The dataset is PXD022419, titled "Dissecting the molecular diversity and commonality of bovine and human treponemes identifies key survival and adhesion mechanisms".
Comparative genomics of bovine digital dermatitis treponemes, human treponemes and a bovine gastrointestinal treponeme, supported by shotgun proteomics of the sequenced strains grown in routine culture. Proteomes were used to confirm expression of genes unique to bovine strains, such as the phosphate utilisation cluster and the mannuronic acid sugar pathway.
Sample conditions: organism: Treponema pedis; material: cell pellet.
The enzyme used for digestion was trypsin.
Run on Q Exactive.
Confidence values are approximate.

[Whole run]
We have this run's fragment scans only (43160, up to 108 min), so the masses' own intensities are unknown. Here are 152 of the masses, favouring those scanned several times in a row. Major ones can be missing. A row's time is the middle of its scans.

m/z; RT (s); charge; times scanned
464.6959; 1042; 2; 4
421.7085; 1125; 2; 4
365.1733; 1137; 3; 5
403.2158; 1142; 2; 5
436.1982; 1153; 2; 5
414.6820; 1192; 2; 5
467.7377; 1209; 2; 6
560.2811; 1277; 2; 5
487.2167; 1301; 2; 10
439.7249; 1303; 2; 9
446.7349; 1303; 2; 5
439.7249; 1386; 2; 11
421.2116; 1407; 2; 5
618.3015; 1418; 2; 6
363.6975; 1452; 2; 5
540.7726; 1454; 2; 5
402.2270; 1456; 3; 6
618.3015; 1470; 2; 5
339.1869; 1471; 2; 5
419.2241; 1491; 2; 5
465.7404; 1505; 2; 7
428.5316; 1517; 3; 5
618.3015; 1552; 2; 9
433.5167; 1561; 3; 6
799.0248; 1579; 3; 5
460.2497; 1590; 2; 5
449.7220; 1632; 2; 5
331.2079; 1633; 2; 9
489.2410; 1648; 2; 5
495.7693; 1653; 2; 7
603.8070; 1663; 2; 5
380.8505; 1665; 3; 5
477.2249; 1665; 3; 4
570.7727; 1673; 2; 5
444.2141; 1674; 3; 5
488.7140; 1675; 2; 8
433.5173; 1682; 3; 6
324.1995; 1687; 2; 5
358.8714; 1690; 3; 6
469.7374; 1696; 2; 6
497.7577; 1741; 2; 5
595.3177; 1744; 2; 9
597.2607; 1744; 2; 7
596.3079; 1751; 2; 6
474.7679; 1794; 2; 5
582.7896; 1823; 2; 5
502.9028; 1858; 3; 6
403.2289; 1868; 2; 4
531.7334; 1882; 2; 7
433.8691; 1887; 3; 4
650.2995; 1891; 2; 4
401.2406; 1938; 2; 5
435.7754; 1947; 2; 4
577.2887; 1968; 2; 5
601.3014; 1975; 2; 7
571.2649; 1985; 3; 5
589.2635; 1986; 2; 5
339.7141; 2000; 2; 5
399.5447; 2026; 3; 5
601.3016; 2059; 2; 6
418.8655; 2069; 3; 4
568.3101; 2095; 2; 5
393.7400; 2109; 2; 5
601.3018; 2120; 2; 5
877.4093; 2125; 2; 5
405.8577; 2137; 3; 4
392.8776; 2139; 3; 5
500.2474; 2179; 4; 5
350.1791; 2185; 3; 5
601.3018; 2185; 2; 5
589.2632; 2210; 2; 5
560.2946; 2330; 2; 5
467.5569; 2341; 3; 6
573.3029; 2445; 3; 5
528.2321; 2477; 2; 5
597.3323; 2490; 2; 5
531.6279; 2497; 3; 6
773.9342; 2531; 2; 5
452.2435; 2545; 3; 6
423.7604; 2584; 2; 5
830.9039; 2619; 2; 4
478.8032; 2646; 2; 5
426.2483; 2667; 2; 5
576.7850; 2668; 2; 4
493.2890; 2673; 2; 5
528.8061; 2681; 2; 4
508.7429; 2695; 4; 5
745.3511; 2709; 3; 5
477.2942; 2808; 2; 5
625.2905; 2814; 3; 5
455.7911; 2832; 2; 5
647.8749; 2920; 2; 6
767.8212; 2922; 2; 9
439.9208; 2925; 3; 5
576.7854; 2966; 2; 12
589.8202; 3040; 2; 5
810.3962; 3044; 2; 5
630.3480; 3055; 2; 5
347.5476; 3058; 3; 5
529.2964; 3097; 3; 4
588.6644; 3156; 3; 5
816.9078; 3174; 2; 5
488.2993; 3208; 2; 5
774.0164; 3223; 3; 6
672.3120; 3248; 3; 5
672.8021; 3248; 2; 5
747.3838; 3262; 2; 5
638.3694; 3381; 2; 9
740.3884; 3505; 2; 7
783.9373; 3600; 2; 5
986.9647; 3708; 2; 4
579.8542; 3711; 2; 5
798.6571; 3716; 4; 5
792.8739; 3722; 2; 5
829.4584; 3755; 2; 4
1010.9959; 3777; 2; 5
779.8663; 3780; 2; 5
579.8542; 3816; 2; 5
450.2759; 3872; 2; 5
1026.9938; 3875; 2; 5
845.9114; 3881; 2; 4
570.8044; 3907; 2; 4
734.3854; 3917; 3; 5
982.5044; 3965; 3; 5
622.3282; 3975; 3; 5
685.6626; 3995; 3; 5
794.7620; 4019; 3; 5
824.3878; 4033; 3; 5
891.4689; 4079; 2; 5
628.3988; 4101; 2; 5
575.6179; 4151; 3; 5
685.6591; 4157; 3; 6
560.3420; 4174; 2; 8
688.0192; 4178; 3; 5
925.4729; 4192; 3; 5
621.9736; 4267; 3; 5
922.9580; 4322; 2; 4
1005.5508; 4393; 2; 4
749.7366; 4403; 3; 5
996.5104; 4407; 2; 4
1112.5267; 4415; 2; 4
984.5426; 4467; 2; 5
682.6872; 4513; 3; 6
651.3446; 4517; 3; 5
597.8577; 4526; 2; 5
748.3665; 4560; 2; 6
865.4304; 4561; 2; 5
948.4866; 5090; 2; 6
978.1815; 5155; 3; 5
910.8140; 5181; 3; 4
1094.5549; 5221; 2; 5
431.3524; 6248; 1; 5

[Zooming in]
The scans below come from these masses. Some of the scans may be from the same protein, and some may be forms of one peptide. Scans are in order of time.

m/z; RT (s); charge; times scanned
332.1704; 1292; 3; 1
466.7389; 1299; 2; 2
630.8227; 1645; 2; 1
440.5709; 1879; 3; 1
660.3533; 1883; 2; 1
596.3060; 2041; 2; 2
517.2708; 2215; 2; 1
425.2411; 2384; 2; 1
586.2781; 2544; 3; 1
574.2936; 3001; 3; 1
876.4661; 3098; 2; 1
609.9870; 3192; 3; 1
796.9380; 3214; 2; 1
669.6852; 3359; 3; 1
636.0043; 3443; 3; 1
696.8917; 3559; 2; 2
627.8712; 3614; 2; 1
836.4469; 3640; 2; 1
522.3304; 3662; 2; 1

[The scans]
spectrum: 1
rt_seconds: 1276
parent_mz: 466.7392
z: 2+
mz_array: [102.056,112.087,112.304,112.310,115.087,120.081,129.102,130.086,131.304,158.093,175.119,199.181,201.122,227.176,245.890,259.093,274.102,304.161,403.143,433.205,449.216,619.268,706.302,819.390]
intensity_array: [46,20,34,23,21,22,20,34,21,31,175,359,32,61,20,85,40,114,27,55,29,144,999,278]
Peak assignments: 706.302 (y6), 199.181 (a2), 819.390 (y7), 175.119 (y1), 619.268 (y5), 304.161 (y2), 259.093 (int EE), 227.176 (b2), 433.205 (y3), 102.056 (imm. E), 274.102 (int SGE), 201.122 (int LS), 158.093 (y1-NH3), 112.087 (imm. R-NH3)
Potential peptides:
1) ILSGEEER, probability 0.99
Source protein: Ribonuclease Y (rny, S6A3K1, Treponema pedis)

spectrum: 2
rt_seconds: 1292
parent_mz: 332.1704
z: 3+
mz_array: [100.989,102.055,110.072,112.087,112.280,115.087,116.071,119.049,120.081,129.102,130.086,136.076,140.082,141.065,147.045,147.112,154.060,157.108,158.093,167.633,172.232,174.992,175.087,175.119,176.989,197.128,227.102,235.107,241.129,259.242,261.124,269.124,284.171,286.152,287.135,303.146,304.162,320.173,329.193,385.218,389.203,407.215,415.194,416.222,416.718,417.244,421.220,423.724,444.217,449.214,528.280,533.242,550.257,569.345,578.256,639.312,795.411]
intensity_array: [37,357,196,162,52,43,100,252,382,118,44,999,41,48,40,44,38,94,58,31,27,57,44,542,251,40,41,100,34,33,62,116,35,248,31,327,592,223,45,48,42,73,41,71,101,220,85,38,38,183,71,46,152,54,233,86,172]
Peak assignments: 136.076 (imm. Y), 304.162 (y2), 175.119 (y1), 102.055 (imm. E), 303.146 (b2-NH3), 286.152 (y2-H2O), 578.256 (b4), 320.173 (b2), 417.244 (y3), 449.214 (b3), 112.087 (imm. R-NH3), 157.108 (y1-H2O), 421.220 (a3), 407.215 (y6-H2O^2), 416.222 (y6^2), 528.280 (y4-H2O), 158.093 (y1-NH3), 415.194 (int REE), 287.135 (y2-NH3)
Potential peptides:
1) YREELER, probability 0.99
Source protein: Ribonuclease Y (rny, S6A3K1, Treponema pedis)

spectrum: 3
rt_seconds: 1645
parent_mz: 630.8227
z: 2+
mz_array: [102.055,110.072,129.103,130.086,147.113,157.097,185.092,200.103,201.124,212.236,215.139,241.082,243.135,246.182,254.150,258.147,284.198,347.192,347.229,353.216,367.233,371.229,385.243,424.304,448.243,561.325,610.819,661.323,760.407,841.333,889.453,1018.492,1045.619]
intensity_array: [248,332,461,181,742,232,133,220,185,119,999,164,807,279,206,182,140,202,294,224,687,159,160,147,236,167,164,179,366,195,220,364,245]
Peak assignments: 215.139 (a2), 243.135 (b2), 147.113 (y1), 129.103 (y1-H2O), 760.407 (y7), 1018.492 (y9), 102.055 (imm. E), 448.243 (y4), 200.103 (int AQ), 889.453 (y8), 347.192 (y3), 258.147 (y2-H2O), 130.086 (y1-NH3), 561.325 (y5)
Potential peptides:
1) IEEEAQLTAEK, probability 0.98
Source protein: Ribonuclease Y (rny, S6A3K1, Treponema pedis)

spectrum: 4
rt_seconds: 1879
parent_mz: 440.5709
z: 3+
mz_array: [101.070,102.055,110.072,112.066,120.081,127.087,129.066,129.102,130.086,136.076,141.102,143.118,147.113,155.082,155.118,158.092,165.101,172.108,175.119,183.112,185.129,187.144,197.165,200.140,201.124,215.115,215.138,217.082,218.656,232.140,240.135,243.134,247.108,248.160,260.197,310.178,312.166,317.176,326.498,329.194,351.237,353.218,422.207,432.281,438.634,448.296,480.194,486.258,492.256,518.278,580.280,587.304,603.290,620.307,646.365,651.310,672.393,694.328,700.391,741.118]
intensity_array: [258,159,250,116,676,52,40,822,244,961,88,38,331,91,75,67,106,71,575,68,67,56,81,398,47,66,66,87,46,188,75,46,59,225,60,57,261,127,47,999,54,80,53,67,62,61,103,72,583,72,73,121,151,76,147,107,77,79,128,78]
Peak assignments: 329.194 (y3), 136.076 (imm. Y), 492.256 (y4), 175.119 (y1), 312.166 (y3-NH3), 101.070 (imm. Q), 232.140 (y2), 102.055 (imm. E), 603.290 (y5-NH3), 700.391 (b6), 587.304 (b5), 165.101 (y3^2), 155.082 (int PG), 217.082 (int ES), 353.218 (b3-H2O), 672.393 (a6), 158.092 (y1-NH3), 215.138 (int IE-CO), 215.115 (y2-NH3), 127.087 (int PG-CO), 243.134 (int IE)
Potential peptides:
1) KIESELQYPGR, probability 0.99
Source protein: Ribonuclease Y (rny, S6A3K1, Treponema pedis)

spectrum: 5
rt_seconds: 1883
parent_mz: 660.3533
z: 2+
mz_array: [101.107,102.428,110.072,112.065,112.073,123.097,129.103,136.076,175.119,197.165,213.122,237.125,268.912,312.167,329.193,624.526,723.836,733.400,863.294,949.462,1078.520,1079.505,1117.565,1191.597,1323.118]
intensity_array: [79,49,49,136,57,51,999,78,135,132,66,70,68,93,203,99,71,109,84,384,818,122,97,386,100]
Peak assignments: 1078.520 (y9), 1191.597 (y10), 949.462 (y8), 329.193 (y3), 175.119 (y1), 733.400 (y6), 312.167 (y3-NH3), 101.107 (a1), 136.076 (imm. Y)
Potential peptides:
1) KIESELQYPGR, probability 0.99
Source protein: Ribonuclease Y (rny, S6A3K1, Treponema pedis)

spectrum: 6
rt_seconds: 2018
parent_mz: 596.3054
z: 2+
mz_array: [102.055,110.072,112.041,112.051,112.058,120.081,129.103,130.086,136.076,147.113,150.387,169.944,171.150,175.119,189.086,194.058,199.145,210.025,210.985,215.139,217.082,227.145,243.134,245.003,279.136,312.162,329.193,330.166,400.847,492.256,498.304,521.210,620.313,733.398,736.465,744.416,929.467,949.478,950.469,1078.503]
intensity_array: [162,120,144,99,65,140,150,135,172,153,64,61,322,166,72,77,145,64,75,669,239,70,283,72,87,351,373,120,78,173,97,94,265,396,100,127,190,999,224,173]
Relative to scan 4, the neutral mass is about 128.09 Da lighter. The peaks in common include scan 4's y1, y3 and y4.
Peak assignments: 949.478 (y8), 215.139 (a2), 733.398 (y6), 329.193 (y3), 243.134 (b2), 620.313 (y5), 217.082 (int ES), 492.256 (y4), 136.076 (imm. Y), 175.119 (y1), 102.055 (imm. E), 330.166 (b3), 189.086 (int ES-CO)
Potential peptides:
1) IESELQYPGR, probability 0.99
Source protein: Ribonuclease Y (rny, S6A3K1, Treponema pedis)

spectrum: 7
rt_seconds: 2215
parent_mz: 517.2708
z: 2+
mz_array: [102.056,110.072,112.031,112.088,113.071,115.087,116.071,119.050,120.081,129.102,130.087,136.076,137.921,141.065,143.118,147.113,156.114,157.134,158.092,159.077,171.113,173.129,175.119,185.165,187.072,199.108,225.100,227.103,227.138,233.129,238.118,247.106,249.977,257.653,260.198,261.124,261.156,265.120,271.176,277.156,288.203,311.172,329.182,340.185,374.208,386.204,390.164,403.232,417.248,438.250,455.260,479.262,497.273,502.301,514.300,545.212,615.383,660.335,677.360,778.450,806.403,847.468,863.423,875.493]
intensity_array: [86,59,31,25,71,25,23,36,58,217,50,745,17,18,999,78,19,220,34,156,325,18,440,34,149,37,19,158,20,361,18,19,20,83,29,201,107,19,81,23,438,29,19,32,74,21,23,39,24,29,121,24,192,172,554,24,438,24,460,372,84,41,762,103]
Peak assignments: 143.118 (a2), 863.423 (y7), 136.076 (imm. Y), 514.300 (y4), 677.360 (y5), 175.119 (y1), 288.203 (y2), 233.129 (int YP-CO), 171.113 (b2), 261.124 (int YP), 497.273 (y4-NH3), 227.103 (int PE), 187.072 (int GE), 102.056 (imm. E), 806.403 (y6), 257.653 (y4^2), 271.176 (y2-NH3), 199.108 (int PE-CO), 158.092 (y1-NH3), 340.185 (int PEI), 112.088 (imm. R-NH3), 660.335 (y5-NH3), 417.248 (y3), 390.164 (int EYP)
Potential peptides:
1) GLGEYPEIR, probability 0.99
Source protein: Cobalt chelatase (cbiK, S5ZZG8, Treponema pedis)
Probable second peptide in the scan: GTPYLVVER (2+), giving 159.077 (b2), 403.232 (y3), 502.301 (y4), 615.383 (y5), 778.450 (y6), 875.493 (y7)

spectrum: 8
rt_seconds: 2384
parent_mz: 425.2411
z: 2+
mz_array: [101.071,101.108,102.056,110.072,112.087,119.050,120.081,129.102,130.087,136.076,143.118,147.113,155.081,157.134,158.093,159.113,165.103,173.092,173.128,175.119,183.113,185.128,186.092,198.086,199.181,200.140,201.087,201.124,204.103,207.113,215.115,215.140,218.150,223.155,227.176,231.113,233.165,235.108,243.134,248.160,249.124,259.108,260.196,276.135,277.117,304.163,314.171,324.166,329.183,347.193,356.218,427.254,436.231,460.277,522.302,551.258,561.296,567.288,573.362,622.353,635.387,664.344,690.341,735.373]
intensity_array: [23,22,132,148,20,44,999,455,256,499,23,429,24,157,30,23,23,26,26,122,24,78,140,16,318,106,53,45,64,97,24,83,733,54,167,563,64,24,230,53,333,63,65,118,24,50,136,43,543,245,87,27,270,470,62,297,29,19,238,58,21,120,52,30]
Peak assignments: 120.081 (imm. F), 218.150 (y2), 329.183 (y3-H2O), 460.277 (y4), 129.102 (y1-H2O), 147.113 (y1), 249.124 (a2), 199.181 (int LL-CO), 130.087 (y1-NH3), 347.193 (y3), 573.362 (y5), 243.134 (int LE), 227.176 (int LL), 314.171 (int LEA), 102.056 (a1), 200.140 (y2-H2O), 356.218 (int LLE), 215.140 (int LE-CO), 259.108 (b2-H2O), 201.087 (int EA), 201.124 (y2-NH3), 427.254 (int LLEA), 173.092 (int EA-CO), 277.117 (b2), 101.108 (imm. K)
Potential peptides:
1) EFLLEAK, probability 0.90
Source protein: Ribonuclease Y (rny, S6A3K1, Treponema pedis)

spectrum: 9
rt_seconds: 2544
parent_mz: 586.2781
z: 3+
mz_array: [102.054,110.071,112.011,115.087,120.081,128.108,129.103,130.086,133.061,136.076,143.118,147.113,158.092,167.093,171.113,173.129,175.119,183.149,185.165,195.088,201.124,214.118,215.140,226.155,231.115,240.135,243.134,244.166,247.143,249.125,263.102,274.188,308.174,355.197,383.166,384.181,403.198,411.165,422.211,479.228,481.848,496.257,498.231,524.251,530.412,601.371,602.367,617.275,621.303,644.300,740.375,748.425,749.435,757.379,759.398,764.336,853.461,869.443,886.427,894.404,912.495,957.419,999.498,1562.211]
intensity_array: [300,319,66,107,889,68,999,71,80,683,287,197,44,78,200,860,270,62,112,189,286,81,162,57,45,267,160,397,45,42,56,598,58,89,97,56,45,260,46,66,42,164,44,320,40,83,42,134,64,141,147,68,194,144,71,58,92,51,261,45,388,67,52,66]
Peak assignments: none made
Potential peptides: none found

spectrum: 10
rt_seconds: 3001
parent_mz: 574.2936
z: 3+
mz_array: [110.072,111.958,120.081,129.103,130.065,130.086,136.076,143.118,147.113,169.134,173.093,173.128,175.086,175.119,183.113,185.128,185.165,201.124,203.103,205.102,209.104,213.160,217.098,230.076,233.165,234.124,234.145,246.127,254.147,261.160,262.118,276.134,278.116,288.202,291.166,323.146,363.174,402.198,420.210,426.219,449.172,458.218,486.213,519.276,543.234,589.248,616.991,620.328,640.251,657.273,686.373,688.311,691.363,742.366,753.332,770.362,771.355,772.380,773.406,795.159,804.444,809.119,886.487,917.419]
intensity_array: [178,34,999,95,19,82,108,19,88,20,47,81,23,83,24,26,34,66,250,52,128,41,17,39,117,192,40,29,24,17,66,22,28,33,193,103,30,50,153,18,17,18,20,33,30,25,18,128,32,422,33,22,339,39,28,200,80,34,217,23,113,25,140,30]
Peak assignments: 120.081 (imm. F), 657.273 (b6), 691.363 (y7), 770.362 (b7), 291.166 (y3), 110.072 (imm. H), 420.210 (y4), 209.104 (b2), 620.328 (y6), 233.165 (int IF-CO), 804.444 (y8), 136.076 (imm. Y), 323.146 (b3), 129.103 (y1-H2O), 147.113 (y1), 130.086 (y1-NH3), 173.128 (int TV-CO), 201.124 (int TV), 402.198 (y4-H2O), 173.093 (int AT), 234.145 (y2), 742.366 (a7), 519.276 (y5), 640.251 (b6-NH3), 917.419 (b8), 543.234 (b5), 753.332 (b7-NH3), 278.116 (int NY), 185.128 (int IA), 183.113 (int TV-H2O), 486.213 (b4), 458.218 (a4), 261.160 (int IF)
Potential peptides:
1) AHNYGNIFIATVEGSK, probability 0.99
Source protein: Cobalt chelatase (cbiK, S5ZZG8, Treponema pedis)

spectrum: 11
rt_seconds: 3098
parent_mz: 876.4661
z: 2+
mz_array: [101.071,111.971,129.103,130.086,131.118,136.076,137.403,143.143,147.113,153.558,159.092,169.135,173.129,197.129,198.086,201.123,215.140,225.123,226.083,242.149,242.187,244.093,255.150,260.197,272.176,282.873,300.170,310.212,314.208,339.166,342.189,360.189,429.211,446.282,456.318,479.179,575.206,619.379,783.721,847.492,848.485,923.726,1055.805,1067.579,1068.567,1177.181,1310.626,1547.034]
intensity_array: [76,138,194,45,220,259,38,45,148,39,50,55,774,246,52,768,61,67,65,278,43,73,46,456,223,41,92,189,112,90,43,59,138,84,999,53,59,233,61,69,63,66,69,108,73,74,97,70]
Peak assignments: 456.318 (y4), 173.129 (a2), 201.123 (b2), 260.197 (y2), 242.149 (int LQ), 136.076 (imm. Y), 197.129 (int PV), 619.379 (y5), 129.103 (y1-H2O), 310.212 (int PVL), 147.113 (y1), 314.208 (b3), 1067.579 (y9), 101.071 (imm. Q), 244.093 (int NE), 847.492 (y7), 226.083 (int NE-H2O), 169.135 (int PV-CO), 479.179 (int EGYE), 130.086 (y1-NH3), 242.187 (y2-H2O)
Potential peptides:
1) TVLQNEGYEVYPVLK, probability 0.99
Source protein: Cobalt chelatase (cbiK, S5ZZG8, Treponema pedis)

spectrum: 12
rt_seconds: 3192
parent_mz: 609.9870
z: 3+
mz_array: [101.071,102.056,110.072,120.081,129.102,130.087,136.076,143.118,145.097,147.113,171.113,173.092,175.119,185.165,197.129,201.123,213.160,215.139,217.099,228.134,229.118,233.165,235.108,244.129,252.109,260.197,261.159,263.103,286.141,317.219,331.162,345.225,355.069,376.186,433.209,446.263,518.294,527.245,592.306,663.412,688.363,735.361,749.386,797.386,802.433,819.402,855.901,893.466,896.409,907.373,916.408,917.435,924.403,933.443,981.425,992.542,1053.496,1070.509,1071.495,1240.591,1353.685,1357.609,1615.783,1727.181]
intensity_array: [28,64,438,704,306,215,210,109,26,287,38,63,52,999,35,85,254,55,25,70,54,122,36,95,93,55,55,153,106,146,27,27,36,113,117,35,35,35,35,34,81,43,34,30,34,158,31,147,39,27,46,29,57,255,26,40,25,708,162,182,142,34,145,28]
Peak assignments: 185.165 (a2), 1070.509 (y9), 120.081 (imm. F), 110.072 (imm. H), 129.102 (y1-H2O), 147.113 (y1), 933.443 (y8), 213.160 (b2), 130.087 (y1-NH3), 1240.591 (y11), 819.402 (y7), 263.103 (int FD), 317.219 (y3), 1615.783 (y14), 1353.685 (y12), 233.165 (int LF-CO), 433.209 (int FDLG), 376.186 (int LFD), 143.118 (int LG-CO), 286.141 (int DLG), 252.109 (int HN), 201.123 (int DL-CO), 688.363 (y6), 102.056 (imm. E), 260.197 (y2), 261.159 (int LF), 229.118 (int DL), 916.408 (y8-NH3), 171.113 (int LG), 235.108 (int FD-CO), 527.245 (y9-NH3^2), 446.263 (y4), 592.306 (y10^2), 101.071 (imm. Q), 1053.496 (y9-NH3)
Potential peptides:
1) VLFDLGIHNMNQEGIK, probability 0.99
Source protein: Ribonuclease Y (rny, S6A3K1, Treponema pedis)

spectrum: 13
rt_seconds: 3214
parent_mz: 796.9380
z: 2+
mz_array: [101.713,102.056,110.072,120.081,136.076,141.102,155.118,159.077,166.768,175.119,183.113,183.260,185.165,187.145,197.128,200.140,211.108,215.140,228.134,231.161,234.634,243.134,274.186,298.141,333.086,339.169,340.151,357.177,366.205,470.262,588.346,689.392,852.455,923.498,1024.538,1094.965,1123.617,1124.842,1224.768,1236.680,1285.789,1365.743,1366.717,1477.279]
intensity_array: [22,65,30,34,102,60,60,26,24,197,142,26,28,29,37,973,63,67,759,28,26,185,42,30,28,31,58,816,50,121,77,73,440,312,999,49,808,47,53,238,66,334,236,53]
Peak assignments: 1024.538 (y9), 200.140 (a2), 357.177 (b3), 1123.617 (y10), 228.134 (b2), 852.455 (y7), 1365.743 (y12), 923.498 (y8), 1236.680 (y11), 175.119 (y1), 243.134 (int IE), 470.262 (b4), 136.076 (imm. Y), 588.346 (y5), 689.392 (y6), 215.140 (int IE-CO), 102.056 (imm. E), 211.108 (b2-NH3), 340.151 (b3-NH3), 274.186 (y2), 339.169 (b3-H2O)
Potential peptides:
1) NIEIVTAYTSNIVR, probability 0.99
Source protein: Cobalt chelatase (cbiK, S5ZZG8, Treponema pedis)

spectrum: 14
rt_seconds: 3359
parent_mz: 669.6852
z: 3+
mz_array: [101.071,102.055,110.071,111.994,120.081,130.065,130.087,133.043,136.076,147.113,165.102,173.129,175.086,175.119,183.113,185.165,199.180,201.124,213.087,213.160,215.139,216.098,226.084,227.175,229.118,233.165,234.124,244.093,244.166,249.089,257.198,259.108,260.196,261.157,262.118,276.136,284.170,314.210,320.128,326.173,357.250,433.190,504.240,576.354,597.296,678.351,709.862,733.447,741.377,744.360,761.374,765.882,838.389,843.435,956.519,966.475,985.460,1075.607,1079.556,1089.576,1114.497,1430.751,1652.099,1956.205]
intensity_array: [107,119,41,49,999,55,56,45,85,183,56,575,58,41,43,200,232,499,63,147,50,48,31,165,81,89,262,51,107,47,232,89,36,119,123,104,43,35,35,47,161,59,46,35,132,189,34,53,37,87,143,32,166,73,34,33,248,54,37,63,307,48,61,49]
Peak assignments: 120.081 (imm. F), 173.129 (a2), 201.124 (b2), 147.113 (y1), 761.374 (y7), 102.055 (imm. E), 261.157 (y3), 101.071 (imm. Q), 744.360 (y7-NH3), 130.087 (y1-NH3), 244.093 (int EGG), 504.240 (y5), 183.113 (b2-H2O), 314.210 (b3), 709.862 (y13^2), 226.084 (int EGG-H2O)
Potential peptides:
1) SLIFQSLENTIKENEGGK, probability 0.80
Source protein: Cobalt chelatase (cbiK, S5ZZG8, Treponema pedis), if the peptide is right

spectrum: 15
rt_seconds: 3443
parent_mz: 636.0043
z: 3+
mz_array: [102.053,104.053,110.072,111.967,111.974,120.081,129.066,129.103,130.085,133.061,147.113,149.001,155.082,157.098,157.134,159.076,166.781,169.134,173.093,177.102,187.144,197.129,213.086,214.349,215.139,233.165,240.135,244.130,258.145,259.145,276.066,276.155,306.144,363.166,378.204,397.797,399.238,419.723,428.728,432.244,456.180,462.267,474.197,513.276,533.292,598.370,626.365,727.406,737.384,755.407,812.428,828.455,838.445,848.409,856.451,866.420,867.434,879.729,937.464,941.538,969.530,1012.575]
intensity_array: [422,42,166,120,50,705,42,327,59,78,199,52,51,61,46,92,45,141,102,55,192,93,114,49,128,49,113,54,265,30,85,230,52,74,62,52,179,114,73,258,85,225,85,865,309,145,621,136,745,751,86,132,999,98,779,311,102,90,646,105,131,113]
Peak assignments: 838.445 (b7-H2O), 513.276 (b4), 856.451 (b7), 755.407 (b6), 737.384 (y7), 120.081 (imm. F), 937.464 (y9), 626.365 (b5), 129.103 (y1-H2O), 866.420 (y8), 533.292 (y5), 258.145 (y2-H2O), 432.244 (y4), 276.155 (y2), 147.113 (y1), 187.144 (int TL-CO), 399.238 (b3), 598.370 (a5), 727.406 (a6), 828.455 (a7), 969.530 (b8), 215.139 (int TL), 419.723 (b7-H2O^2), 941.538 (a8), 848.409 (y8-H2O), 197.129 (int TL-H2O), 159.076 (int TG), 363.166 (int GFTG), 428.728 (b7^2), 378.204 (b6^2), 157.098 (int GV), 130.085 (y1-NH3), 306.144 (int GFT)
Potential peptides:
1) RLENLETLAEGFTGVEK, probability 0.99
Source protein: Ribonuclease Y (rny, S6A3K1, Treponema pedis)

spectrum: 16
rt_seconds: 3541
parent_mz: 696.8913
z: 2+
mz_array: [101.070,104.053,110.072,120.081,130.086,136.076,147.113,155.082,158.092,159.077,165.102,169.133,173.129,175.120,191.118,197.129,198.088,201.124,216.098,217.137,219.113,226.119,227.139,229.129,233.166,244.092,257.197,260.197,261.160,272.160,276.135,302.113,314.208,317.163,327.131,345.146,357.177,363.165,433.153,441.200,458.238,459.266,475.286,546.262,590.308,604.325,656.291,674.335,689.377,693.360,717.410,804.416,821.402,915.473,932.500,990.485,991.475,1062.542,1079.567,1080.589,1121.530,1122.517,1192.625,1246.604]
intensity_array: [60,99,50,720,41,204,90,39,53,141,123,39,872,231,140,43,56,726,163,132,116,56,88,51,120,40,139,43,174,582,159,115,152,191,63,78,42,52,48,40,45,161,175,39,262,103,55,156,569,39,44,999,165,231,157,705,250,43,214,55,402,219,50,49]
Peak assignments: 173.129 (a2), 201.124 (b2), 120.081 (imm. F), 915.473 (y8-NH3), 1079.567 (y9), 475.286 (y4), 932.500 (y8), 314.208 (b3), 604.325 (y5), 147.113 (y1), 101.070 (imm. Q), 363.165 (int FQS), 458.238 (y8-NH3^2), 717.410 (y6), 1062.542 (y9-NH3), 260.197 (y2), 357.177 (int LEN), 130.086 (y1-NH3)
Potential peptides:
1) SLIFQSLENTIK, probability 0.99
Source protein: Cobalt chelatase (cbiK, S5ZZG8, Treponema pedis)
Probable second peptide in the scan: SAIMWDVMGGVAR (2+), giving 159.077 (b2), 175.120 (y1), 272.160 (b3), 459.266 (y5), 590.308 (y6), 689.377 (y7), 990.485 (y9)

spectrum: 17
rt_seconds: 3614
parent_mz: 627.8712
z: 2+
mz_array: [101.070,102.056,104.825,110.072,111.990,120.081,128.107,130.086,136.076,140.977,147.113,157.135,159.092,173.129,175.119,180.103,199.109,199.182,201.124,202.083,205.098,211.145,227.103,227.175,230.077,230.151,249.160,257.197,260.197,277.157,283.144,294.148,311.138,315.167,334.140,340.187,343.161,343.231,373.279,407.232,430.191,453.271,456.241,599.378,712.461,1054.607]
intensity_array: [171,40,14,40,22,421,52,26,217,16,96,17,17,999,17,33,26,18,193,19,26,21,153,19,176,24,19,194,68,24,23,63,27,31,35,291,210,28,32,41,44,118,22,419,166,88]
Peak assignments: 173.129 (a2), 599.378 (y5), 340.187 (int LPE), 343.161 (int NDI), 201.124 (b2), 230.077 (int ND), 712.461 (y6), 227.103 (int PE), 453.271 (int ILPE), 147.113 (y1), 1054.607 (y9), 260.197 (y2), 430.191 (b4), 102.056 (imm. E), 373.279 (y3), 315.167 (b3), 130.086 (y1-NH3), 199.109 (int PE-CO), 456.241 (int NDIL), 211.145 (int LP), 202.083 (int ND-CO), 227.175 (int IL), 199.182 (int IL-CO)
Potential peptides:
1) TVNDILPELLK, probability 0.99
Source protein: Cobalt chelatase (cbiK, S5ZZG8, Treponema pedis)

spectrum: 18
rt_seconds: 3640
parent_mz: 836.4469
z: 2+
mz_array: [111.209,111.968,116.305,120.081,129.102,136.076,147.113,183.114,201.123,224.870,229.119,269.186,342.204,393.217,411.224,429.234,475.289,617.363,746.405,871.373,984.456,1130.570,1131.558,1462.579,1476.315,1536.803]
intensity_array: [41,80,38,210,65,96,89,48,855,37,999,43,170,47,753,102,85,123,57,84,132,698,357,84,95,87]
Peak assignments: 229.119 (b2), 201.123 (a2), 411.224 (b4-H2O), 1130.570 (y11), 342.204 (b3), 617.363 (y6), 429.234 (b4), 147.113 (y1), 475.289 (y4), 129.102 (y1-H2O), 746.405 (y7)
Potential peptides:
1) DLISIPSAEEAASQLK, probability 0.99
Source protein: Cobalt chelatase (cbiK, S5ZZG8, Treponema pedis)

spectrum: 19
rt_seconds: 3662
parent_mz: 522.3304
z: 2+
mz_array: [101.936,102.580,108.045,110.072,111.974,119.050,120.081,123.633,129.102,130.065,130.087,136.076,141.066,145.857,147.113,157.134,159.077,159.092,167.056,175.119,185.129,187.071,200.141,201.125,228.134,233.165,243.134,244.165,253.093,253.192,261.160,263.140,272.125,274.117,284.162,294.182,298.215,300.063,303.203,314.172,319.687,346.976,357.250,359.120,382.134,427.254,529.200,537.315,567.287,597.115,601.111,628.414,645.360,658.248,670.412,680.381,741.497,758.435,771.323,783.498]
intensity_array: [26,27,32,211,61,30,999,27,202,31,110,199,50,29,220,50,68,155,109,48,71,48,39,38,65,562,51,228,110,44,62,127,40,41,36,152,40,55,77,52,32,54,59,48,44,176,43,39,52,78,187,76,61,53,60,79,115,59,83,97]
Peak assignments: 120.081 (imm. F), 233.165 (a2), 244.165 (y2), 147.113 (y1), 129.102 (y1-H2O), 427.254 (int LALE), 130.087 (y1-NH3), 783.498 (y7), 261.160 (b2), 670.412 (y6), 357.250 (y3), 314.172 (int ALE), 298.215 (int ILA)
Potential peptides:
1) FILALELPK, probability 0.95
Source protein: Cobalt chelatase (cbiK, S5ZZG8, Treponema pedis)

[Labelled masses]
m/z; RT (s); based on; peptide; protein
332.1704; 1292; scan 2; YREELER; rny
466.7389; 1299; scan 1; ILSGEEER; rny
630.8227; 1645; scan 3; IEEEAQLTAEK; rny
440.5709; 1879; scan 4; KIESELQYPGR; rny
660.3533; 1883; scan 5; KIESELQYPGR; rny
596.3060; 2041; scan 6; IESELQYPGR; rny
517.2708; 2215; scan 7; GLGEYPEIR; cbiK
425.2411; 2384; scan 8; EFLLEAK; rny
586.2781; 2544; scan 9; unassigned; -
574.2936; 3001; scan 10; AHNYGNIFIATVEGSK; cbiK
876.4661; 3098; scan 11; TVLQNEGYEVYPVLK; cbiK
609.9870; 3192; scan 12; VLFDLGIHNMNQEGIK; rny
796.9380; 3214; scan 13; NIEIVTAYTSNIVR; cbiK
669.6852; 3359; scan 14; SLIFQSLENTIKENEGGK (uncertain); cbiK, if the peptide is right
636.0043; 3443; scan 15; RLENLETLAEGFTGVEK; rny
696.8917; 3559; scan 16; SLIFQSLENTIK; cbiK
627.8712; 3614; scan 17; TVNDILPELLK; cbiK
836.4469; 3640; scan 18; DLISIPSAEEAASQLK; cbiK
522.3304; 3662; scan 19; FILALELPK; cbiK

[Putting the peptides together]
- Scans 1, 2, 3, 4, 5, 6, 8, 12 and 15: 8 peptides of Ribonuclease Y (rny, S6A3K1, Treponema pedis). These scans cover residues 53-59, 121-135, 167-177, 295-310, 433-449 and 483-493 of its 509 residues.
- Scans 7, 10, 11, 13, 16, 17, 18 and 19: 8 peptides of Cobalt chelatase (cbiK, S5ZZG8, Treponema pedis). These scans cover residues 53-66, 73-88, 132-140, 171-197 and 230-265 of its 271 residues. Scan 14 may belong here too.